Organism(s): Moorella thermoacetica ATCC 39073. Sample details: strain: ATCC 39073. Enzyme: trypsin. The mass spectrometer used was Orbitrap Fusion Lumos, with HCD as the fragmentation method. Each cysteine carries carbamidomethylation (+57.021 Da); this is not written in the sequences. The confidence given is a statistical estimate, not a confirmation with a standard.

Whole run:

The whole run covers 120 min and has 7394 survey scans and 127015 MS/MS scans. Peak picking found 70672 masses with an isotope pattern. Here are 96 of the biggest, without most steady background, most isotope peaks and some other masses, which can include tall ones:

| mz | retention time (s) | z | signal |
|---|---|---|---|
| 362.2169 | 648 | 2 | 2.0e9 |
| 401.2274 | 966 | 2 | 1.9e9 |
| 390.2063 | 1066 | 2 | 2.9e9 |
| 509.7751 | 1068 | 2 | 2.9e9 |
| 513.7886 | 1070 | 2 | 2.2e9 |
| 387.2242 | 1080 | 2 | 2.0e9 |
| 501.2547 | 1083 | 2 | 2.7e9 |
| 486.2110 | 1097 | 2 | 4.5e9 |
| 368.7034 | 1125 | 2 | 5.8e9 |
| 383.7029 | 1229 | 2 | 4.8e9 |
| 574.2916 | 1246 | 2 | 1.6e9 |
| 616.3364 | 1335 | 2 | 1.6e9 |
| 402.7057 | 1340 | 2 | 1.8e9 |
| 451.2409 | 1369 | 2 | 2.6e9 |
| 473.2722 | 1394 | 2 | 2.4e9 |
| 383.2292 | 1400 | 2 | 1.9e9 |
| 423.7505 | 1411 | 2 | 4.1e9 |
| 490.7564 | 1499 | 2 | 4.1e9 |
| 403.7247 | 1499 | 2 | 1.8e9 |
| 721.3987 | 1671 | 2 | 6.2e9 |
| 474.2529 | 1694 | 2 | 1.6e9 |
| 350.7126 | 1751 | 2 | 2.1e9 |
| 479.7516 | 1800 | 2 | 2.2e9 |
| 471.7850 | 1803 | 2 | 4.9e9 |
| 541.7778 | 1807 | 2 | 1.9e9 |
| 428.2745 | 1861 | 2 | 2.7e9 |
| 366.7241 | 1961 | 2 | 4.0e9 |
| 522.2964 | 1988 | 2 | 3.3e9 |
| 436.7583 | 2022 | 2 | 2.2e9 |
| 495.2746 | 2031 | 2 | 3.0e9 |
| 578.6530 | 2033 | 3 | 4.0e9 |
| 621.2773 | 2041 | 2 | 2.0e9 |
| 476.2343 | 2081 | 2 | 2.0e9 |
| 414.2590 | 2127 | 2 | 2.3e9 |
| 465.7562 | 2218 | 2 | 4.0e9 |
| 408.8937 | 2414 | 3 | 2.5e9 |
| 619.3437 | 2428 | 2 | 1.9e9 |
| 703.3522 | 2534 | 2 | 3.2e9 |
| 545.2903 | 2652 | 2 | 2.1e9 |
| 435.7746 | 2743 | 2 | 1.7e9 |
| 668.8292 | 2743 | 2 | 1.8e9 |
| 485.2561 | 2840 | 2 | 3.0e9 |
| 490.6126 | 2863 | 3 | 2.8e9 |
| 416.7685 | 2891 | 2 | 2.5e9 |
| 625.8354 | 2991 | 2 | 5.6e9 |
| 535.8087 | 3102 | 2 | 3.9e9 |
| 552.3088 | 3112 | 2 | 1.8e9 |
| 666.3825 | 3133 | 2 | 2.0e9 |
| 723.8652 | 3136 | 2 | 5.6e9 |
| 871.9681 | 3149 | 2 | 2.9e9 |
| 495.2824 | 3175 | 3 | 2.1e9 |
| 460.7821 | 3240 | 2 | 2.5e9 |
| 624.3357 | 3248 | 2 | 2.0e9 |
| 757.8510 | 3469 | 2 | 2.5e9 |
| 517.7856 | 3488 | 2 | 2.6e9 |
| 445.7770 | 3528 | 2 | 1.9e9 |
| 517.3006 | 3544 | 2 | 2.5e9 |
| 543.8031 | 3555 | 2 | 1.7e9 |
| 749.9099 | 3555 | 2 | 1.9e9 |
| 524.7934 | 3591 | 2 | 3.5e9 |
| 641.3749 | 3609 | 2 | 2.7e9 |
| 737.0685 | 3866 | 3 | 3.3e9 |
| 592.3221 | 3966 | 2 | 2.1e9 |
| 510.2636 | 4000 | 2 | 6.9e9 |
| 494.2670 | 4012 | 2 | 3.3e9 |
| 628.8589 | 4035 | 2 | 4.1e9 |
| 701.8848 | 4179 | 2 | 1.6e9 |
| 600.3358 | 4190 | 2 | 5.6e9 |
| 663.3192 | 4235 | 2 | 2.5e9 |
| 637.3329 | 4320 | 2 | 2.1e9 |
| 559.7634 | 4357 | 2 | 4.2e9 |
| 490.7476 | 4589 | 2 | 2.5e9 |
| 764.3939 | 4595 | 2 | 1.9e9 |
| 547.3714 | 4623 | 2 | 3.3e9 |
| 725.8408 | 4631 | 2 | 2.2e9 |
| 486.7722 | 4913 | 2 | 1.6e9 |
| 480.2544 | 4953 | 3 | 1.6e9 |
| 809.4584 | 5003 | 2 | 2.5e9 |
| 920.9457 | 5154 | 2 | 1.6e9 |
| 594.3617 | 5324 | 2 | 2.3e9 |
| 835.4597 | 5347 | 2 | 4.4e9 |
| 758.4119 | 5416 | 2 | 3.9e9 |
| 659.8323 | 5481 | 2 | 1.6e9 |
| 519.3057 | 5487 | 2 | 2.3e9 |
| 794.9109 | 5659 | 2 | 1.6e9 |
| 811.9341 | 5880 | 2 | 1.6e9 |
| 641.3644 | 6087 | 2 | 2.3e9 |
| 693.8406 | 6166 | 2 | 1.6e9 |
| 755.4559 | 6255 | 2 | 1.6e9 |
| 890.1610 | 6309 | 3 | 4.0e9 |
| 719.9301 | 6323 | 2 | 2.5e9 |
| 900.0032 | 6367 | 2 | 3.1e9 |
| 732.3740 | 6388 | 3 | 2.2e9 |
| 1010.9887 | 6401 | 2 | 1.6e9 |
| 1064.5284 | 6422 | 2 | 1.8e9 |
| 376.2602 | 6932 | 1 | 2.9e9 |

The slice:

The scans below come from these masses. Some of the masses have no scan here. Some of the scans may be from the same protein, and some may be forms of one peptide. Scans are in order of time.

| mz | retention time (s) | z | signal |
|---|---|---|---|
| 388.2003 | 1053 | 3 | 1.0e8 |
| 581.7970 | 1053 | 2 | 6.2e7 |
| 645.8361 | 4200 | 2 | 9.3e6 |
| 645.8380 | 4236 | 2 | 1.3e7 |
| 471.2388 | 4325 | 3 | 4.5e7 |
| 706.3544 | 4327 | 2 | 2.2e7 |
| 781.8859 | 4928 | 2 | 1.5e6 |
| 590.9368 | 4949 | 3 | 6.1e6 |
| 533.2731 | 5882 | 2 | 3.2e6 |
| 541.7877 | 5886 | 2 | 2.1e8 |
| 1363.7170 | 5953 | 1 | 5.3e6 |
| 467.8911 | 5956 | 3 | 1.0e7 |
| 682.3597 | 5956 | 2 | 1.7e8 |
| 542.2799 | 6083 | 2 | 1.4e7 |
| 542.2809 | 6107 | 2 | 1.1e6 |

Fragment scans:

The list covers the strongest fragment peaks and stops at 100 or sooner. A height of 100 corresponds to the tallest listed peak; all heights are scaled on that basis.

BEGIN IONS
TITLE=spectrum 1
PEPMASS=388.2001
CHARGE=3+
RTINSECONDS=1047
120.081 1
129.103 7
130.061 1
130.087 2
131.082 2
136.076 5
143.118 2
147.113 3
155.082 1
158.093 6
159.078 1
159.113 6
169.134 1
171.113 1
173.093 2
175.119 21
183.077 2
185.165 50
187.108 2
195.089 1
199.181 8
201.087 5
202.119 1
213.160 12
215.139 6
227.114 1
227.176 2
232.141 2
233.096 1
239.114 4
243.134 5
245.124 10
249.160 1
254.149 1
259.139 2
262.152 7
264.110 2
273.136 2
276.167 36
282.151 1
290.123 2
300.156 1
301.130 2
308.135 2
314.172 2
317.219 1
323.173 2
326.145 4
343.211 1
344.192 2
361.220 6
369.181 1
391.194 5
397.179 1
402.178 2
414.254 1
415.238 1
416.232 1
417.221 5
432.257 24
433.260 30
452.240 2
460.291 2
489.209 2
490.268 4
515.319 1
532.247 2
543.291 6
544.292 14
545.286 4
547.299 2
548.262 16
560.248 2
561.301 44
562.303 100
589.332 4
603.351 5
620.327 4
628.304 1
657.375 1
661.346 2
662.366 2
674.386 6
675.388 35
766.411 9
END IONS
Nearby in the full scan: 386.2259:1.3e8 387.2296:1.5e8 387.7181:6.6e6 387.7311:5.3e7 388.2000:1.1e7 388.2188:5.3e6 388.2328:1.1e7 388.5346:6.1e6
Peptide: ASTHYIVDTR
Match probability: 99%
Close rivals: none found
Source protein: Pyridoxal-5'-phosphate-dependent enzyme, beta subunit (Moth_2000, Q2RGZ3)
Explained peaks:
  131.082 a2
  136.076 immonium Y
  158.093 y1-NH3
  159.078 b2
  175.119 y1
  259.139 y2-NH3
  276.167 y2
  391.194 y3
  397.179 b4
  452.240 y7²⁺
  490.268 y4
  560.248 b5
  603.351 y5
  766.411 y6
Probable second peptide in the scan: VLEAVSR (2+, m/z 387.23): b2 213.160, y2 262.152, y3 361.220, y4 432.257, y5 561.301, y6 674.386

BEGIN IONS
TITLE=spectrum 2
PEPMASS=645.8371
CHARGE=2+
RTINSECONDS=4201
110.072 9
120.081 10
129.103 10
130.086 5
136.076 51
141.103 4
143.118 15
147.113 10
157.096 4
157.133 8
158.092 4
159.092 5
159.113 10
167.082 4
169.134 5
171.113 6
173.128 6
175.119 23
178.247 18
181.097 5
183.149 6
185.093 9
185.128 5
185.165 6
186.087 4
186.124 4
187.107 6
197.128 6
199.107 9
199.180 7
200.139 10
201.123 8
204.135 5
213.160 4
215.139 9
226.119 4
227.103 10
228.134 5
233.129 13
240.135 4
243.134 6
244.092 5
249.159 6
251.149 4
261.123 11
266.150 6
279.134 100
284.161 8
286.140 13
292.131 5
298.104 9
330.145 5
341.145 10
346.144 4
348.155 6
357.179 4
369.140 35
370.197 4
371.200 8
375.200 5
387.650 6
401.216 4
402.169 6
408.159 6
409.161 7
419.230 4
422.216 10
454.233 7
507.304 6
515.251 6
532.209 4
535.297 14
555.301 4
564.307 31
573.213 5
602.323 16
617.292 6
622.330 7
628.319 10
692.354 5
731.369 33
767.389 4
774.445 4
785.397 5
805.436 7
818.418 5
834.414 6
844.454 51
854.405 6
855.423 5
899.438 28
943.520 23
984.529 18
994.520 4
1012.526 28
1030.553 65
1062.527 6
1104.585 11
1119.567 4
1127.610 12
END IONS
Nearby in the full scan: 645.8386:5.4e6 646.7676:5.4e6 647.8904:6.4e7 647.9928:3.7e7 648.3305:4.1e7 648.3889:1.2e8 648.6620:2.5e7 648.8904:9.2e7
Peptide: YPSVLENLAER
Match probability: 99%
Close rivals: none found
Source protein: Pyridoxal-5'-phosphate-dependent enzyme, beta subunit (Moth_2000, Q2RGZ3)
Explained peaks:
  136.076 immonium Y
  158.092 y1-NH3
  175.119 y1
  233.129 a2
  261.123 b2
  266.150 PSV-H2O internal
  284.161 PSV internal
  330.145 b3-H2O
  348.155 b3
  357.179 y6-H2O²⁺
  375.200 y3
  555.301 y10-H2O²⁺
  564.307 y10²⁺
  602.323 y5
  731.369 y6
  844.454 y7
  943.520 y8
  1030.553 y9
  1127.610 y10

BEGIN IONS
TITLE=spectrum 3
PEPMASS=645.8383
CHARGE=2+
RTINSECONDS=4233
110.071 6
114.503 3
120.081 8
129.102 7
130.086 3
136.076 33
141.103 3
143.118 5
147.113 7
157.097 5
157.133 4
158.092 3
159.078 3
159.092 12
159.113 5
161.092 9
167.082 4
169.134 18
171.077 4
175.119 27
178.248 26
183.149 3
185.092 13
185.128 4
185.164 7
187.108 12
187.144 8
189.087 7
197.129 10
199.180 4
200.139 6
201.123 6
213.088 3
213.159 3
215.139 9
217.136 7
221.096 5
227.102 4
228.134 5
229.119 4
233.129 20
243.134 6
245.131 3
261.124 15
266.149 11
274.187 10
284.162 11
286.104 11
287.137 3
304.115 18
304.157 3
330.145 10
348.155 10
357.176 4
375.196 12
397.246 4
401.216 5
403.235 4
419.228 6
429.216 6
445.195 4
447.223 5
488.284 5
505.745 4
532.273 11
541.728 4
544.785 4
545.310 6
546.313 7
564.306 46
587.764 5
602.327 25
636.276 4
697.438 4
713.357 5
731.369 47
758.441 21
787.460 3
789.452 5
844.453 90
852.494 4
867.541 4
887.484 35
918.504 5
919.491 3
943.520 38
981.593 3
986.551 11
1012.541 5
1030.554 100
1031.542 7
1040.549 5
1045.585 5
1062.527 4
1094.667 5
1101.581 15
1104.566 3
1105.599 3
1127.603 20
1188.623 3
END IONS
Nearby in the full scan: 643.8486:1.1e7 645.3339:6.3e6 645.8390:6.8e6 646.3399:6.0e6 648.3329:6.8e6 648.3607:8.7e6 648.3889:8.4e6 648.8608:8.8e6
The same precursor as scan 2. Recurring here: scan 2's y3, y5, y6, y7, y8, y9, y10 and y10²⁺.
Peptide: YPSVLENLAER
Match probability: 99%
Close rivals: none found
Source protein: Pyridoxal-5'-phosphate-dependent enzyme, beta subunit (Moth_2000, Q2RGZ3)
Explained peaks:
  136.076 immonium Y
  157.097 PS-CO internal
  157.133 LA-CO internal
  158.092 y1-NH3
  159.113 SV-CO internal
  167.082 PS-H2O internal
  175.119 y1
  185.092 PS internal
  185.128 LA internal
  185.164 VL-CO internal
  187.108 SV internal
  200.139 NL-CO internal
  213.159 VL internal
  215.139 LE-CO internal
  228.134 NL internal
  233.129 a2
  243.134 LE internal
  261.124 b2
  266.149 PSV-H2O internal
  284.162 PSV internal
  287.137 y2-NH3
  330.145 b3-H2O
  348.155 b3
  357.176 LEN internal
  375.196 y3
  397.246 PSVL internal
  419.228 a4
  429.216 b4-H2O
  447.223 b4
  488.284 y4
  564.306 y10²⁺
  602.327 y5
  713.357 y6-H2O
  731.369 y6
  844.453 y7
  943.520 y8
  1012.541 y9-H2O
  1030.554 y9
  1127.603 y10
Probable second peptide in the scan: TSDVELLEEVR (2+, m/z 645.33): b2 189.087, y2 274.187, b3 304.115, y4 532.273, y6 758.441, y7 887.484, y8 986.551, y9 1101.581

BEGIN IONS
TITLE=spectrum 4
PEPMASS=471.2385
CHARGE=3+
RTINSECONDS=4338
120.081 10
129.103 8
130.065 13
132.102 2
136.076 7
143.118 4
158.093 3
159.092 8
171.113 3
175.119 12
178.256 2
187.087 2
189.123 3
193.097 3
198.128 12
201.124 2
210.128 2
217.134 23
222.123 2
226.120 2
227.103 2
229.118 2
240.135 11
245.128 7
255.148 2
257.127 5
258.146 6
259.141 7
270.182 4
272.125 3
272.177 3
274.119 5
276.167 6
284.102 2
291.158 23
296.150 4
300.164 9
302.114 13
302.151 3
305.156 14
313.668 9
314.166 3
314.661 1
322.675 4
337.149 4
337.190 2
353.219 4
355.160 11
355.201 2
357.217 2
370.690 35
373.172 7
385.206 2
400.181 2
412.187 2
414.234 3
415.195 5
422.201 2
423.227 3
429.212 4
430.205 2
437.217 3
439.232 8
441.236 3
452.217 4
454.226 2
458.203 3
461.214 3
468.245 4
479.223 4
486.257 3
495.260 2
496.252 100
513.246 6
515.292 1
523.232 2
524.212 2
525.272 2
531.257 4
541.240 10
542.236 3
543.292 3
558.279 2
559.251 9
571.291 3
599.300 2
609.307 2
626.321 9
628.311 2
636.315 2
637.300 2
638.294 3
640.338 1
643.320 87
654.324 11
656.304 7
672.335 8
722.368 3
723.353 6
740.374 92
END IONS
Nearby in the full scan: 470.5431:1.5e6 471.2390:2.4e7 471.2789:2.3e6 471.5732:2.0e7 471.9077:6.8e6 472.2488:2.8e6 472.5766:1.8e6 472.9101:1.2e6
Peptide: EKDWLPFGYTR
Match probability: 99%
Close rivals: none found
Source protein: Pyridoxal-5'-phosphate-dependent enzyme, beta subunit (Moth_2000, Q2RGZ3)
Explained peaks:
  120.081 immonium F
  136.076 immonium Y
  158.093 y1-NH3
  159.092 immonium W
  175.119 y1
  187.087 b3²⁺
  217.134 PF-CO internal
  240.135 b2-H2O
  245.128 PF internal
  258.146 b2
  259.141 y2-NH3
  274.119 DW-CO internal
  276.167 y2
  302.114 DW internal
  302.151 PFG internal
  355.160 b3-H2O
  370.690 y6²⁺
  373.172 b3
  415.195 DWL internal
  422.201 y3-NH3
  439.232 y3
  479.223 y4-NH3
  496.252 y4
  531.257 a4
  541.240 b4-H2O
  543.292 KDWL internal
  559.251 b4
  643.320 y5
  654.324 b5-H2O
  672.335 b5
  722.368 y6-H2O
  723.353 y6-NH3
  740.374 y6

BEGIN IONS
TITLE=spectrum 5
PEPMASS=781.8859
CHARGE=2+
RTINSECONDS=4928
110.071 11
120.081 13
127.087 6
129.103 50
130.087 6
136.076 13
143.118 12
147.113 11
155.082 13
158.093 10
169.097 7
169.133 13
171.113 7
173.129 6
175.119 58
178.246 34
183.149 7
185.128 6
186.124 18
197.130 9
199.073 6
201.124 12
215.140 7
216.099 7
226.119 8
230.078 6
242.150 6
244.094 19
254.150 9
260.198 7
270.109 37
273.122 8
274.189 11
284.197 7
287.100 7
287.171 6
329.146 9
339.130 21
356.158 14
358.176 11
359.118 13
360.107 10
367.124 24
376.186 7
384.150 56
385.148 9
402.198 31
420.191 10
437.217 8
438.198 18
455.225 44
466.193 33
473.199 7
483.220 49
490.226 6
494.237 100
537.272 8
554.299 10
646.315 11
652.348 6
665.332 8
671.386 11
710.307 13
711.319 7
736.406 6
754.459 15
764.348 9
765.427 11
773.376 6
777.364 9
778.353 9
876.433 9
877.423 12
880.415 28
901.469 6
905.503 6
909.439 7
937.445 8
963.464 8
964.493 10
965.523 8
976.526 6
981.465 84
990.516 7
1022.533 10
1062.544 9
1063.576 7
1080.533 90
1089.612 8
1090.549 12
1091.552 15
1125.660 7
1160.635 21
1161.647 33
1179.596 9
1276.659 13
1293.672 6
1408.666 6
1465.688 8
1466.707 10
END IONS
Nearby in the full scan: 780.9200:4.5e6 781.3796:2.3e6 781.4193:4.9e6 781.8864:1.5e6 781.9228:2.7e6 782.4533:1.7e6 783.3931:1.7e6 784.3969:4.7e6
Peptide: PGDNVVTVATDGFDR
Match probability: 90%
Close rivals: none found
Source protein: Pyridoxal-5'-phosphate-dependent enzyme, beta subunit (Moth_2000, Q2RGZ3)
Explained peaks:
  120.081 immonium F
  127.087 a2
  143.118 VA-CO internal
  155.082 b2
  158.093 y1-NH3
  171.113 VA internal
  173.129 VT-CO internal
  175.119 y1
  201.124 VT internal
  230.078 DN internal
  270.109 b3
  273.122 y2-NH3
  287.100 GDN internal
  329.146 DNV internal
  356.158 a4
  367.124 b4-NH3
  384.150 b4
  420.191 y3-NH3
  437.217 y3
  455.225 a5
  466.193 b5-NH3
  483.220 b5
  494.237 y4
  665.332 b7-H2O
  710.307 y6
  880.415 y8
  963.464 y9-H2O
  981.465 y9
  1080.533 y10
  1179.596 y11
  1408.666 y13
  1465.688 y14

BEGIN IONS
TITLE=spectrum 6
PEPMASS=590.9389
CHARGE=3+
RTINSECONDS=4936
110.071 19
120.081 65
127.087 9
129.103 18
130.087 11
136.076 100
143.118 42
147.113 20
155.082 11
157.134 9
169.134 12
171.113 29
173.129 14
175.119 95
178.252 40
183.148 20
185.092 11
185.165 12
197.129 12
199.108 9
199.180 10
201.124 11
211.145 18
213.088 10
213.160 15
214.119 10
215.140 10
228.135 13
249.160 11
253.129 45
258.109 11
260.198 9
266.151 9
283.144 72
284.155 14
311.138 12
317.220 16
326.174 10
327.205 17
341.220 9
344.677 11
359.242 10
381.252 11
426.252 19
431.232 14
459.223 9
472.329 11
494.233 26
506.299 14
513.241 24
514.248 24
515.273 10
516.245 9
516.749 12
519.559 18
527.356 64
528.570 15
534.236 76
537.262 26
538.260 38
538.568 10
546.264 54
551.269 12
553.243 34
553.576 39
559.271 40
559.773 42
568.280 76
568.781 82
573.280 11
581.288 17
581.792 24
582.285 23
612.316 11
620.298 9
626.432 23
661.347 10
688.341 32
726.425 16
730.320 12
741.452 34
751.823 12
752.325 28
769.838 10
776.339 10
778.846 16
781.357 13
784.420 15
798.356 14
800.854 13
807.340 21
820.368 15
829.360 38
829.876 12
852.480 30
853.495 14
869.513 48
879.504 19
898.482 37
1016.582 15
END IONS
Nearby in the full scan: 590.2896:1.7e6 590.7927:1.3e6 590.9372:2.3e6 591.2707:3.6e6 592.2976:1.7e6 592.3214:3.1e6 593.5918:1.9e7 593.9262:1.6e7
Peptide: LGPGDNVVTVATDGFDR and a calcium ion in place of two protons (+37.947 Da), position not fixed by the fragments
Match probability: 35%
Close rivals: none of these (65%)
Source protein: Pyridoxal-5'-phosphate-dependent enzyme, beta subunit (Moth_2000, Q2RGZ3), if the peptide is right
Explained peaks:
  120.081 immonium F
  143.118 a2
  171.113 b2
  175.119 y1
  494.233 y4
  534.236 y15³⁺
  553.243 y16³⁺
  553.576 y16³⁺ 13C
  581.792 y11-NH3²⁺
  752.325 y14²⁺
  781.357 y7
  800.854 y15²⁺
  820.368 y16-H2O²⁺
  829.360 y16²⁺

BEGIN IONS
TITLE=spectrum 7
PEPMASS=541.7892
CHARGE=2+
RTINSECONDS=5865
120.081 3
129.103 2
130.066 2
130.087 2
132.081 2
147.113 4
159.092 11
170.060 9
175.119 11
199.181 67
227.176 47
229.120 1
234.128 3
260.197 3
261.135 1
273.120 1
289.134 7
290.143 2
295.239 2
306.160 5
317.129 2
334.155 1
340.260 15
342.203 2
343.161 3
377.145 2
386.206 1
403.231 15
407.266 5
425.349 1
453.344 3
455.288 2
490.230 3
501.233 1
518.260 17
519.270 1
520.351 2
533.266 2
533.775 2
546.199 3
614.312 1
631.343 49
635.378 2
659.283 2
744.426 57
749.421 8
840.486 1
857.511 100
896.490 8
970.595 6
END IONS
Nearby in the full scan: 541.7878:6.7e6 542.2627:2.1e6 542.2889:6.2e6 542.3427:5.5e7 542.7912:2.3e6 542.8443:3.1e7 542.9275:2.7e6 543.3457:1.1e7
Peptide: WFNDIFLK
Match probability: 90%
Close rivals: none found
Source protein: Pyridoxal-5'-phosphate-dependent enzyme, beta subunit (Moth_2000, Q2RGZ3)
Explained peaks:
  120.081 immonium F
  129.103 y1-H2O
  130.087 y1-NH3
  147.113 y1
  159.092 immonium W
  260.197 y2
  306.160 a2
  334.155 b2
  407.266 y3
  520.351 y4
  546.199 b4-NH3
  635.378 y5
  659.283 b5-NH3
  749.421 y6
  896.490 y7
Probable second peptide in the scan: LIILLDLDR (2+, m/z 542.34): y1 175.119, b2 227.176, b3 340.260, y3 403.231, b4 453.344, y4 518.260, y5 631.343, y6 744.426, y7 857.511, y8 970.595

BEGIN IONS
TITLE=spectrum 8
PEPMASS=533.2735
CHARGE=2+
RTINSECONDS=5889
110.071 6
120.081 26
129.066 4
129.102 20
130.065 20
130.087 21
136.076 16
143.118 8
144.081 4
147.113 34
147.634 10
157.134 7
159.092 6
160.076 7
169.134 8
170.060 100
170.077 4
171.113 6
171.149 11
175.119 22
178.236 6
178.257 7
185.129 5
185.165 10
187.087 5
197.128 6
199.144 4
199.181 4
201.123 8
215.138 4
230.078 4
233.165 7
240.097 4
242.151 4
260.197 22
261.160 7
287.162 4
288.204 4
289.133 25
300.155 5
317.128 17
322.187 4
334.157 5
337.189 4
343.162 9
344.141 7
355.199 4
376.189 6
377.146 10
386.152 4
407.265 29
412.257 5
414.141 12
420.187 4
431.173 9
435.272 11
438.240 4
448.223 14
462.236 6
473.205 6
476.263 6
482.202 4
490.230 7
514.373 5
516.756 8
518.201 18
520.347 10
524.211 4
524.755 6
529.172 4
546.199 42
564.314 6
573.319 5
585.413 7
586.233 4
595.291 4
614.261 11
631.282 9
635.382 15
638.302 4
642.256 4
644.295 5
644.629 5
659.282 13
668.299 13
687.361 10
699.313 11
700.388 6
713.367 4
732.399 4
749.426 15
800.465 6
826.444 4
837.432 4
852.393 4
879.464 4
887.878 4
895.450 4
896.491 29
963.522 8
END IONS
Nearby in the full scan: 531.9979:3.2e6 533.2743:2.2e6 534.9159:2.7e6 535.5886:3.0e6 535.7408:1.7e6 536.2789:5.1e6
Peptide: no peptide assigned

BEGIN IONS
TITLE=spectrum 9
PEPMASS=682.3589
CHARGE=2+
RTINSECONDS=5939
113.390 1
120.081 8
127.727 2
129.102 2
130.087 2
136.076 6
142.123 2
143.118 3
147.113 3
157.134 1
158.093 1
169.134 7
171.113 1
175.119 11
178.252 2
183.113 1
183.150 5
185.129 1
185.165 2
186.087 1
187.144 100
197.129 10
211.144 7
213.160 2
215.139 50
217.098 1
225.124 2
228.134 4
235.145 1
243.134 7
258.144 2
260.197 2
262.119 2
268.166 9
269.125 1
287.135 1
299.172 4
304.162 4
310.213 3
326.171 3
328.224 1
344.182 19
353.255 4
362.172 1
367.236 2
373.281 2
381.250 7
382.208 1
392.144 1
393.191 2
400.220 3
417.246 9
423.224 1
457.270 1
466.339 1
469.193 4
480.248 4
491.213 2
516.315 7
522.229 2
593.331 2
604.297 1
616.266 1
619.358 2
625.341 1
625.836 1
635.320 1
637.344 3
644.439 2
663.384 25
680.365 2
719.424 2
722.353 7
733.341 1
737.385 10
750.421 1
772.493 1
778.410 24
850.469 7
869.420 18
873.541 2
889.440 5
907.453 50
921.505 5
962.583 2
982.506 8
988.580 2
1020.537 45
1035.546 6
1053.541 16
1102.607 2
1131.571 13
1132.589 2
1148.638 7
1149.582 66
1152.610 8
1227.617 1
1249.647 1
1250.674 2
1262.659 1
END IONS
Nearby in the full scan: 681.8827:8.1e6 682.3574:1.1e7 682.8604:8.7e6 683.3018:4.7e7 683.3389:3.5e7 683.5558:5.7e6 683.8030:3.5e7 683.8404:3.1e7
Peptide: TLEIEDFVLER
Match probability: 99%
Close rivals: none found
Source protein: Pyridoxal-5'-phosphate-dependent enzyme, beta subunit (Moth_2000, Q2RGZ3)
Explained peaks:
  120.081 immonium F
  158.093 y1-NH3
  175.119 y1
  185.165 VL-CO internal
  187.144 a2
  197.129 b2-H2O
  213.160 VL internal
  215.139 b2
  225.124 LE-H2O internal
  243.134 LE internal
  287.135 y2-NH3
  304.162 y2
  326.171 b3-H2O
  344.182 b3
  362.172 DFV internal
  392.144 EDF internal
  400.220 y3-NH3
  417.246 y3
  457.270 b4
  491.213 EDFV internal
  516.315 y4
  663.384 y5
  778.410 y6
  889.440 y7-H2O
  907.453 y7
  1020.537 y8
  1131.571 y9-H2O
  1149.582 y9
  1262.659 y10
Probable second peptide in the scan: TILNALGSLGFEK (2+, m/z 681.89): y1 147.113, b3 328.224, y3 423.224, y4 480.248, y5 593.331, y6 680.365, y7 737.385, y8 850.469, y9 921.505, y10 1035.546, y11 1148.638

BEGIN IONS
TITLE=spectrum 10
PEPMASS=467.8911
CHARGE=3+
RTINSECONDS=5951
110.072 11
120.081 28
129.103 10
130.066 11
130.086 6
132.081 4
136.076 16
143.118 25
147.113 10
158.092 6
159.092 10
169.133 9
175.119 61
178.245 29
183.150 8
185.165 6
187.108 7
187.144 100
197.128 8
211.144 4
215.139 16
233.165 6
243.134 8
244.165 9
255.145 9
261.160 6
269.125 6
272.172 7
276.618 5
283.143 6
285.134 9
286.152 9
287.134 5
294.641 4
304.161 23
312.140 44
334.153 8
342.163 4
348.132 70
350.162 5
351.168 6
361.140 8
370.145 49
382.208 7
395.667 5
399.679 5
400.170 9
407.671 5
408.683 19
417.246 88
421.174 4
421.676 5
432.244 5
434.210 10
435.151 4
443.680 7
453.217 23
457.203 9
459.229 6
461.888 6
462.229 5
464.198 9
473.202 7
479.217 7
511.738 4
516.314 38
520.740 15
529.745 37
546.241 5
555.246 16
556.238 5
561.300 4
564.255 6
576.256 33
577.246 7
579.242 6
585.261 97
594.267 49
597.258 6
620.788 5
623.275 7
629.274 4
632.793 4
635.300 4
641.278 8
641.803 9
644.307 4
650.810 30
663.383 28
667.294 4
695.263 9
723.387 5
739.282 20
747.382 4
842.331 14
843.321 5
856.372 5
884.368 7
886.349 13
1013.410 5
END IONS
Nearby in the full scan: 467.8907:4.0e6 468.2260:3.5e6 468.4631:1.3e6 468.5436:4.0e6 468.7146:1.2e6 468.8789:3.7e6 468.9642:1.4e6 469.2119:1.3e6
Against scan 9, the neutral mass is about 37.95 Da heavier. Recurring here: that scan's b2, y1, y2, y3, y4 and y5.
Peptide: TLEIEDFVLER and a calcium ion in place of two protons (+37.947 Da), position not fixed by the fragments
Match probability: 90%
Close rivals: none found
Source protein: Pyridoxal-5'-phosphate-dependent enzyme, beta subunit (Moth_2000, Q2RGZ3)
Explained peaks:
  120.081 immonium F
  158.092 y1-NH3
  175.119 y1
  187.144 a2
  197.128 b2-H2O
  215.139 b2
  243.134 LE internal
  286.152 y2-H2O
  287.134 y2-NH3
  304.161 y2
  399.679 y6-H2O²⁺
  400.170 y6-NH3²⁺
  408.683 y6²⁺
  417.246 y3
  434.210 y10³⁺
  461.888 precursor-H2O³⁺
  464.198 y7-H2O²⁺
  473.202 y7²⁺
  516.314 y4
  520.740 y8-H2O²⁺
  529.745 y8²⁺
  585.261 y9-H2O²⁺
  594.267 y9²⁺
  641.803 y10-H2O²⁺
  650.810 y10²⁺
  663.383 y5
  739.282 b6
  886.349 b7

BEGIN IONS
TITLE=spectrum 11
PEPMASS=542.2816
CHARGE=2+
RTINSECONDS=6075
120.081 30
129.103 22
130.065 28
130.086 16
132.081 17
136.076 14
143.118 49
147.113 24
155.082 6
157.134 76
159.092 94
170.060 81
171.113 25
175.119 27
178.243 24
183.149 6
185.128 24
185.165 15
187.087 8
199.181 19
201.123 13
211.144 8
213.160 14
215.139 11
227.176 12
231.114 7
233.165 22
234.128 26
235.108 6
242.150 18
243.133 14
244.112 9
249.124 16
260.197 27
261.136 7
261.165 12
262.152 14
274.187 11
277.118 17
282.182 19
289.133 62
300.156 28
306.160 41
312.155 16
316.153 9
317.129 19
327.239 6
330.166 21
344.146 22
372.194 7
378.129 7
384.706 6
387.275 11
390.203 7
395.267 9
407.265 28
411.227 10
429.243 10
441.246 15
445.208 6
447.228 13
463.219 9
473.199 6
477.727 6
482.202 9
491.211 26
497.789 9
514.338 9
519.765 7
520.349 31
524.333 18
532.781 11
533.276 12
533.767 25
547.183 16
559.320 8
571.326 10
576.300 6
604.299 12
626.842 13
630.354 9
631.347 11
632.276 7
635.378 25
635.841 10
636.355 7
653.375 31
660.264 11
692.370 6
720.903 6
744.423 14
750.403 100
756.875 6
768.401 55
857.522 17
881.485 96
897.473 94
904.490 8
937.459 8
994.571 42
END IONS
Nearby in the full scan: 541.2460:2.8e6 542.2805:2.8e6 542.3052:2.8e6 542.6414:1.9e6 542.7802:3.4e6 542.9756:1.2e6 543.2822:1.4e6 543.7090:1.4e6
Relative to scan 7, this peptide measures about 0.98 Da heavier. The peaks in common include that scan's y1, y2, y3, y4 and y5. Moved by the same mass: scan 7's y6 to 750.403, y7 to 897.473.
Peptide: WFN(deam)DIFLK
Match probability: 99%
Close rivals: none found
Source protein: Pyridoxal-5'-phosphate-dependent enzyme, beta subunit (Moth_2000, Q2RGZ3)
Explained peaks:
  120.081 immonium F
  129.103 y1-H2O
  130.086 y1-NH3
  147.113 y1
  159.092 immonium W
  260.197 y2
  306.160 a2
  344.146 N(deam)DI internal
  378.129 FN(deam)D internal
  407.265 y3
  491.211 FN(deam)DI internal
  520.349 y4
  533.276 precursor-H2O²⁺
  533.767 precursor-NH3²⁺
  547.183 b4-NH3
  635.378 y5
  660.264 b5-NH3
  750.403 y6
  897.473 y7

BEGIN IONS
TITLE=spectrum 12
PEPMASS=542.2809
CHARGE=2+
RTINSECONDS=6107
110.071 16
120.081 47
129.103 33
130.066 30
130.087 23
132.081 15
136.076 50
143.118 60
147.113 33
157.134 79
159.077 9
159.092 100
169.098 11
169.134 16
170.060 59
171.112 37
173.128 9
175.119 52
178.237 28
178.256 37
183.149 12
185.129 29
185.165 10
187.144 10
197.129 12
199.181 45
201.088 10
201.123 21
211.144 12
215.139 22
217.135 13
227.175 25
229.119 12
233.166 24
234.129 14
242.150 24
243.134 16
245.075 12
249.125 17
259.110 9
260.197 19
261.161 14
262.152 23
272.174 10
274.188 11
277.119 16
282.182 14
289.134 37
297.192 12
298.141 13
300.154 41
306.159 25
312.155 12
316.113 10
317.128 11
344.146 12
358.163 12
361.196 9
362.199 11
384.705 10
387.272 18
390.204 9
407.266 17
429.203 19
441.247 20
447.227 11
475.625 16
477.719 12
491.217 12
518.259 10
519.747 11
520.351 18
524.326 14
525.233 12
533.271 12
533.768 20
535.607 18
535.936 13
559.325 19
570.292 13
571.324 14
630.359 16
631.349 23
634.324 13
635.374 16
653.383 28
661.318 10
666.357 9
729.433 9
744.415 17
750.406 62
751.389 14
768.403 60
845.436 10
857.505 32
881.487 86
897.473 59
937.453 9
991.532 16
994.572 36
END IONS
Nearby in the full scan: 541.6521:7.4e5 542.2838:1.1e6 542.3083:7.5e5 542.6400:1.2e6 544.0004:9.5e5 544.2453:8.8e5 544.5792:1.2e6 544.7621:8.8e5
The same precursor as scan 11. The peaks in common include scan 11's y1, y2, y3, y4, y5, y6 and y7.
Peptide: WFN(deam)DIFLK
Match probability: 98%
Close rivals: none found
Source protein: Pyridoxal-5'-phosphate-dependent enzyme, beta subunit (Moth_2000, Q2RGZ3)
Explained peaks:
  120.081 immonium F
  129.103 y1-H2O
  130.087 y1-NH3
  147.113 y1
  159.092 immonium W
  260.197 y2
  306.159 a2
  344.146 N(deam)DI internal
  407.266 y3
  491.217 FN(deam)DI internal
  520.351 y4
  533.271 precursor-H2O²⁺
  533.768 precursor-NH3²⁺
  635.374 y5
  750.406 y6
  897.473 y7
  937.453 b7

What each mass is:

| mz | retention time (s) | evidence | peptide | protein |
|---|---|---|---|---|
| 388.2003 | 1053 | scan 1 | ASTHYIVDTR | Pyridoxal-5'-phosphate-dependent enzyme, beta subunit (Q2RGZ3) |
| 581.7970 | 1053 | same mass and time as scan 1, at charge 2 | ASTHYIVDTR | Pyridoxal-5'-phosphate-dependent enzyme, beta subunit (Q2RGZ3) |
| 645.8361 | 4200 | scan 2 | YPSVLENLAER | Pyridoxal-5'-phosphate-dependent enzyme, beta subunit (Q2RGZ3) |
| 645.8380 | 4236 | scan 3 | YPSVLENLAER | Pyridoxal-5'-phosphate-dependent enzyme, beta subunit (Q2RGZ3) |
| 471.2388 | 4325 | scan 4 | EKDWLPFGYTR | Pyridoxal-5'-phosphate-dependent enzyme, beta subunit (Q2RGZ3) |
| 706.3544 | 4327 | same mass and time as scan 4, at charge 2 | EKDWLPFGYTR | Pyridoxal-5'-phosphate-dependent enzyme, beta subunit (Q2RGZ3) |
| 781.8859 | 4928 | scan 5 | PGDNVVTVATDGFDR | Pyridoxal-5'-phosphate-dependent enzyme, beta subunit (Q2RGZ3) |
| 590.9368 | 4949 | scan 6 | LGPGDNVVTVATDGFDR with a calcium ion in place of two protons (+37.947 Da) (unlocalised) (only a guess) | Pyridoxal-5'-phosphate-dependent enzyme, beta subunit (Q2RGZ3), if the peptide is right |
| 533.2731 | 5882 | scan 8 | not assigned | - |
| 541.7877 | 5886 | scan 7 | WFNDIFLK | Pyridoxal-5'-phosphate-dependent enzyme, beta subunit (Q2RGZ3) |
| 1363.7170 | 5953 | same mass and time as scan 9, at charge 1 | TLEIEDFVLER | Pyridoxal-5'-phosphate-dependent enzyme, beta subunit (Q2RGZ3) |
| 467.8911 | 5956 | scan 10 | TLEIEDFVLER + a calcium ion in place of two protons (+37.947 Da) (site open) | Pyridoxal-5'-phosphate-dependent enzyme, beta subunit (Q2RGZ3) |
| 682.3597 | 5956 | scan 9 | TLEIEDFVLER | Pyridoxal-5'-phosphate-dependent enzyme, beta subunit (Q2RGZ3) |
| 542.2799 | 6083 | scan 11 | WFN(deam)DIFLK | Pyridoxal-5'-phosphate-dependent enzyme, beta subunit (Q2RGZ3) |
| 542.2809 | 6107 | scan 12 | WFN(deam)DIFLK | Pyridoxal-5'-phosphate-dependent enzyme, beta subunit (Q2RGZ3) |

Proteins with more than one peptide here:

- Scans 1, 2, 3, 4, 5, 7, 9, 10, 11 and 12: 6 peptides of Pyridoxal-5'-phosphate-dependent enzyme, beta subunit (Moth_2000, Q2RGZ3). These scans cover residues 345-399 and 412-422 of its 452 residues. Scan 6 may belong here too.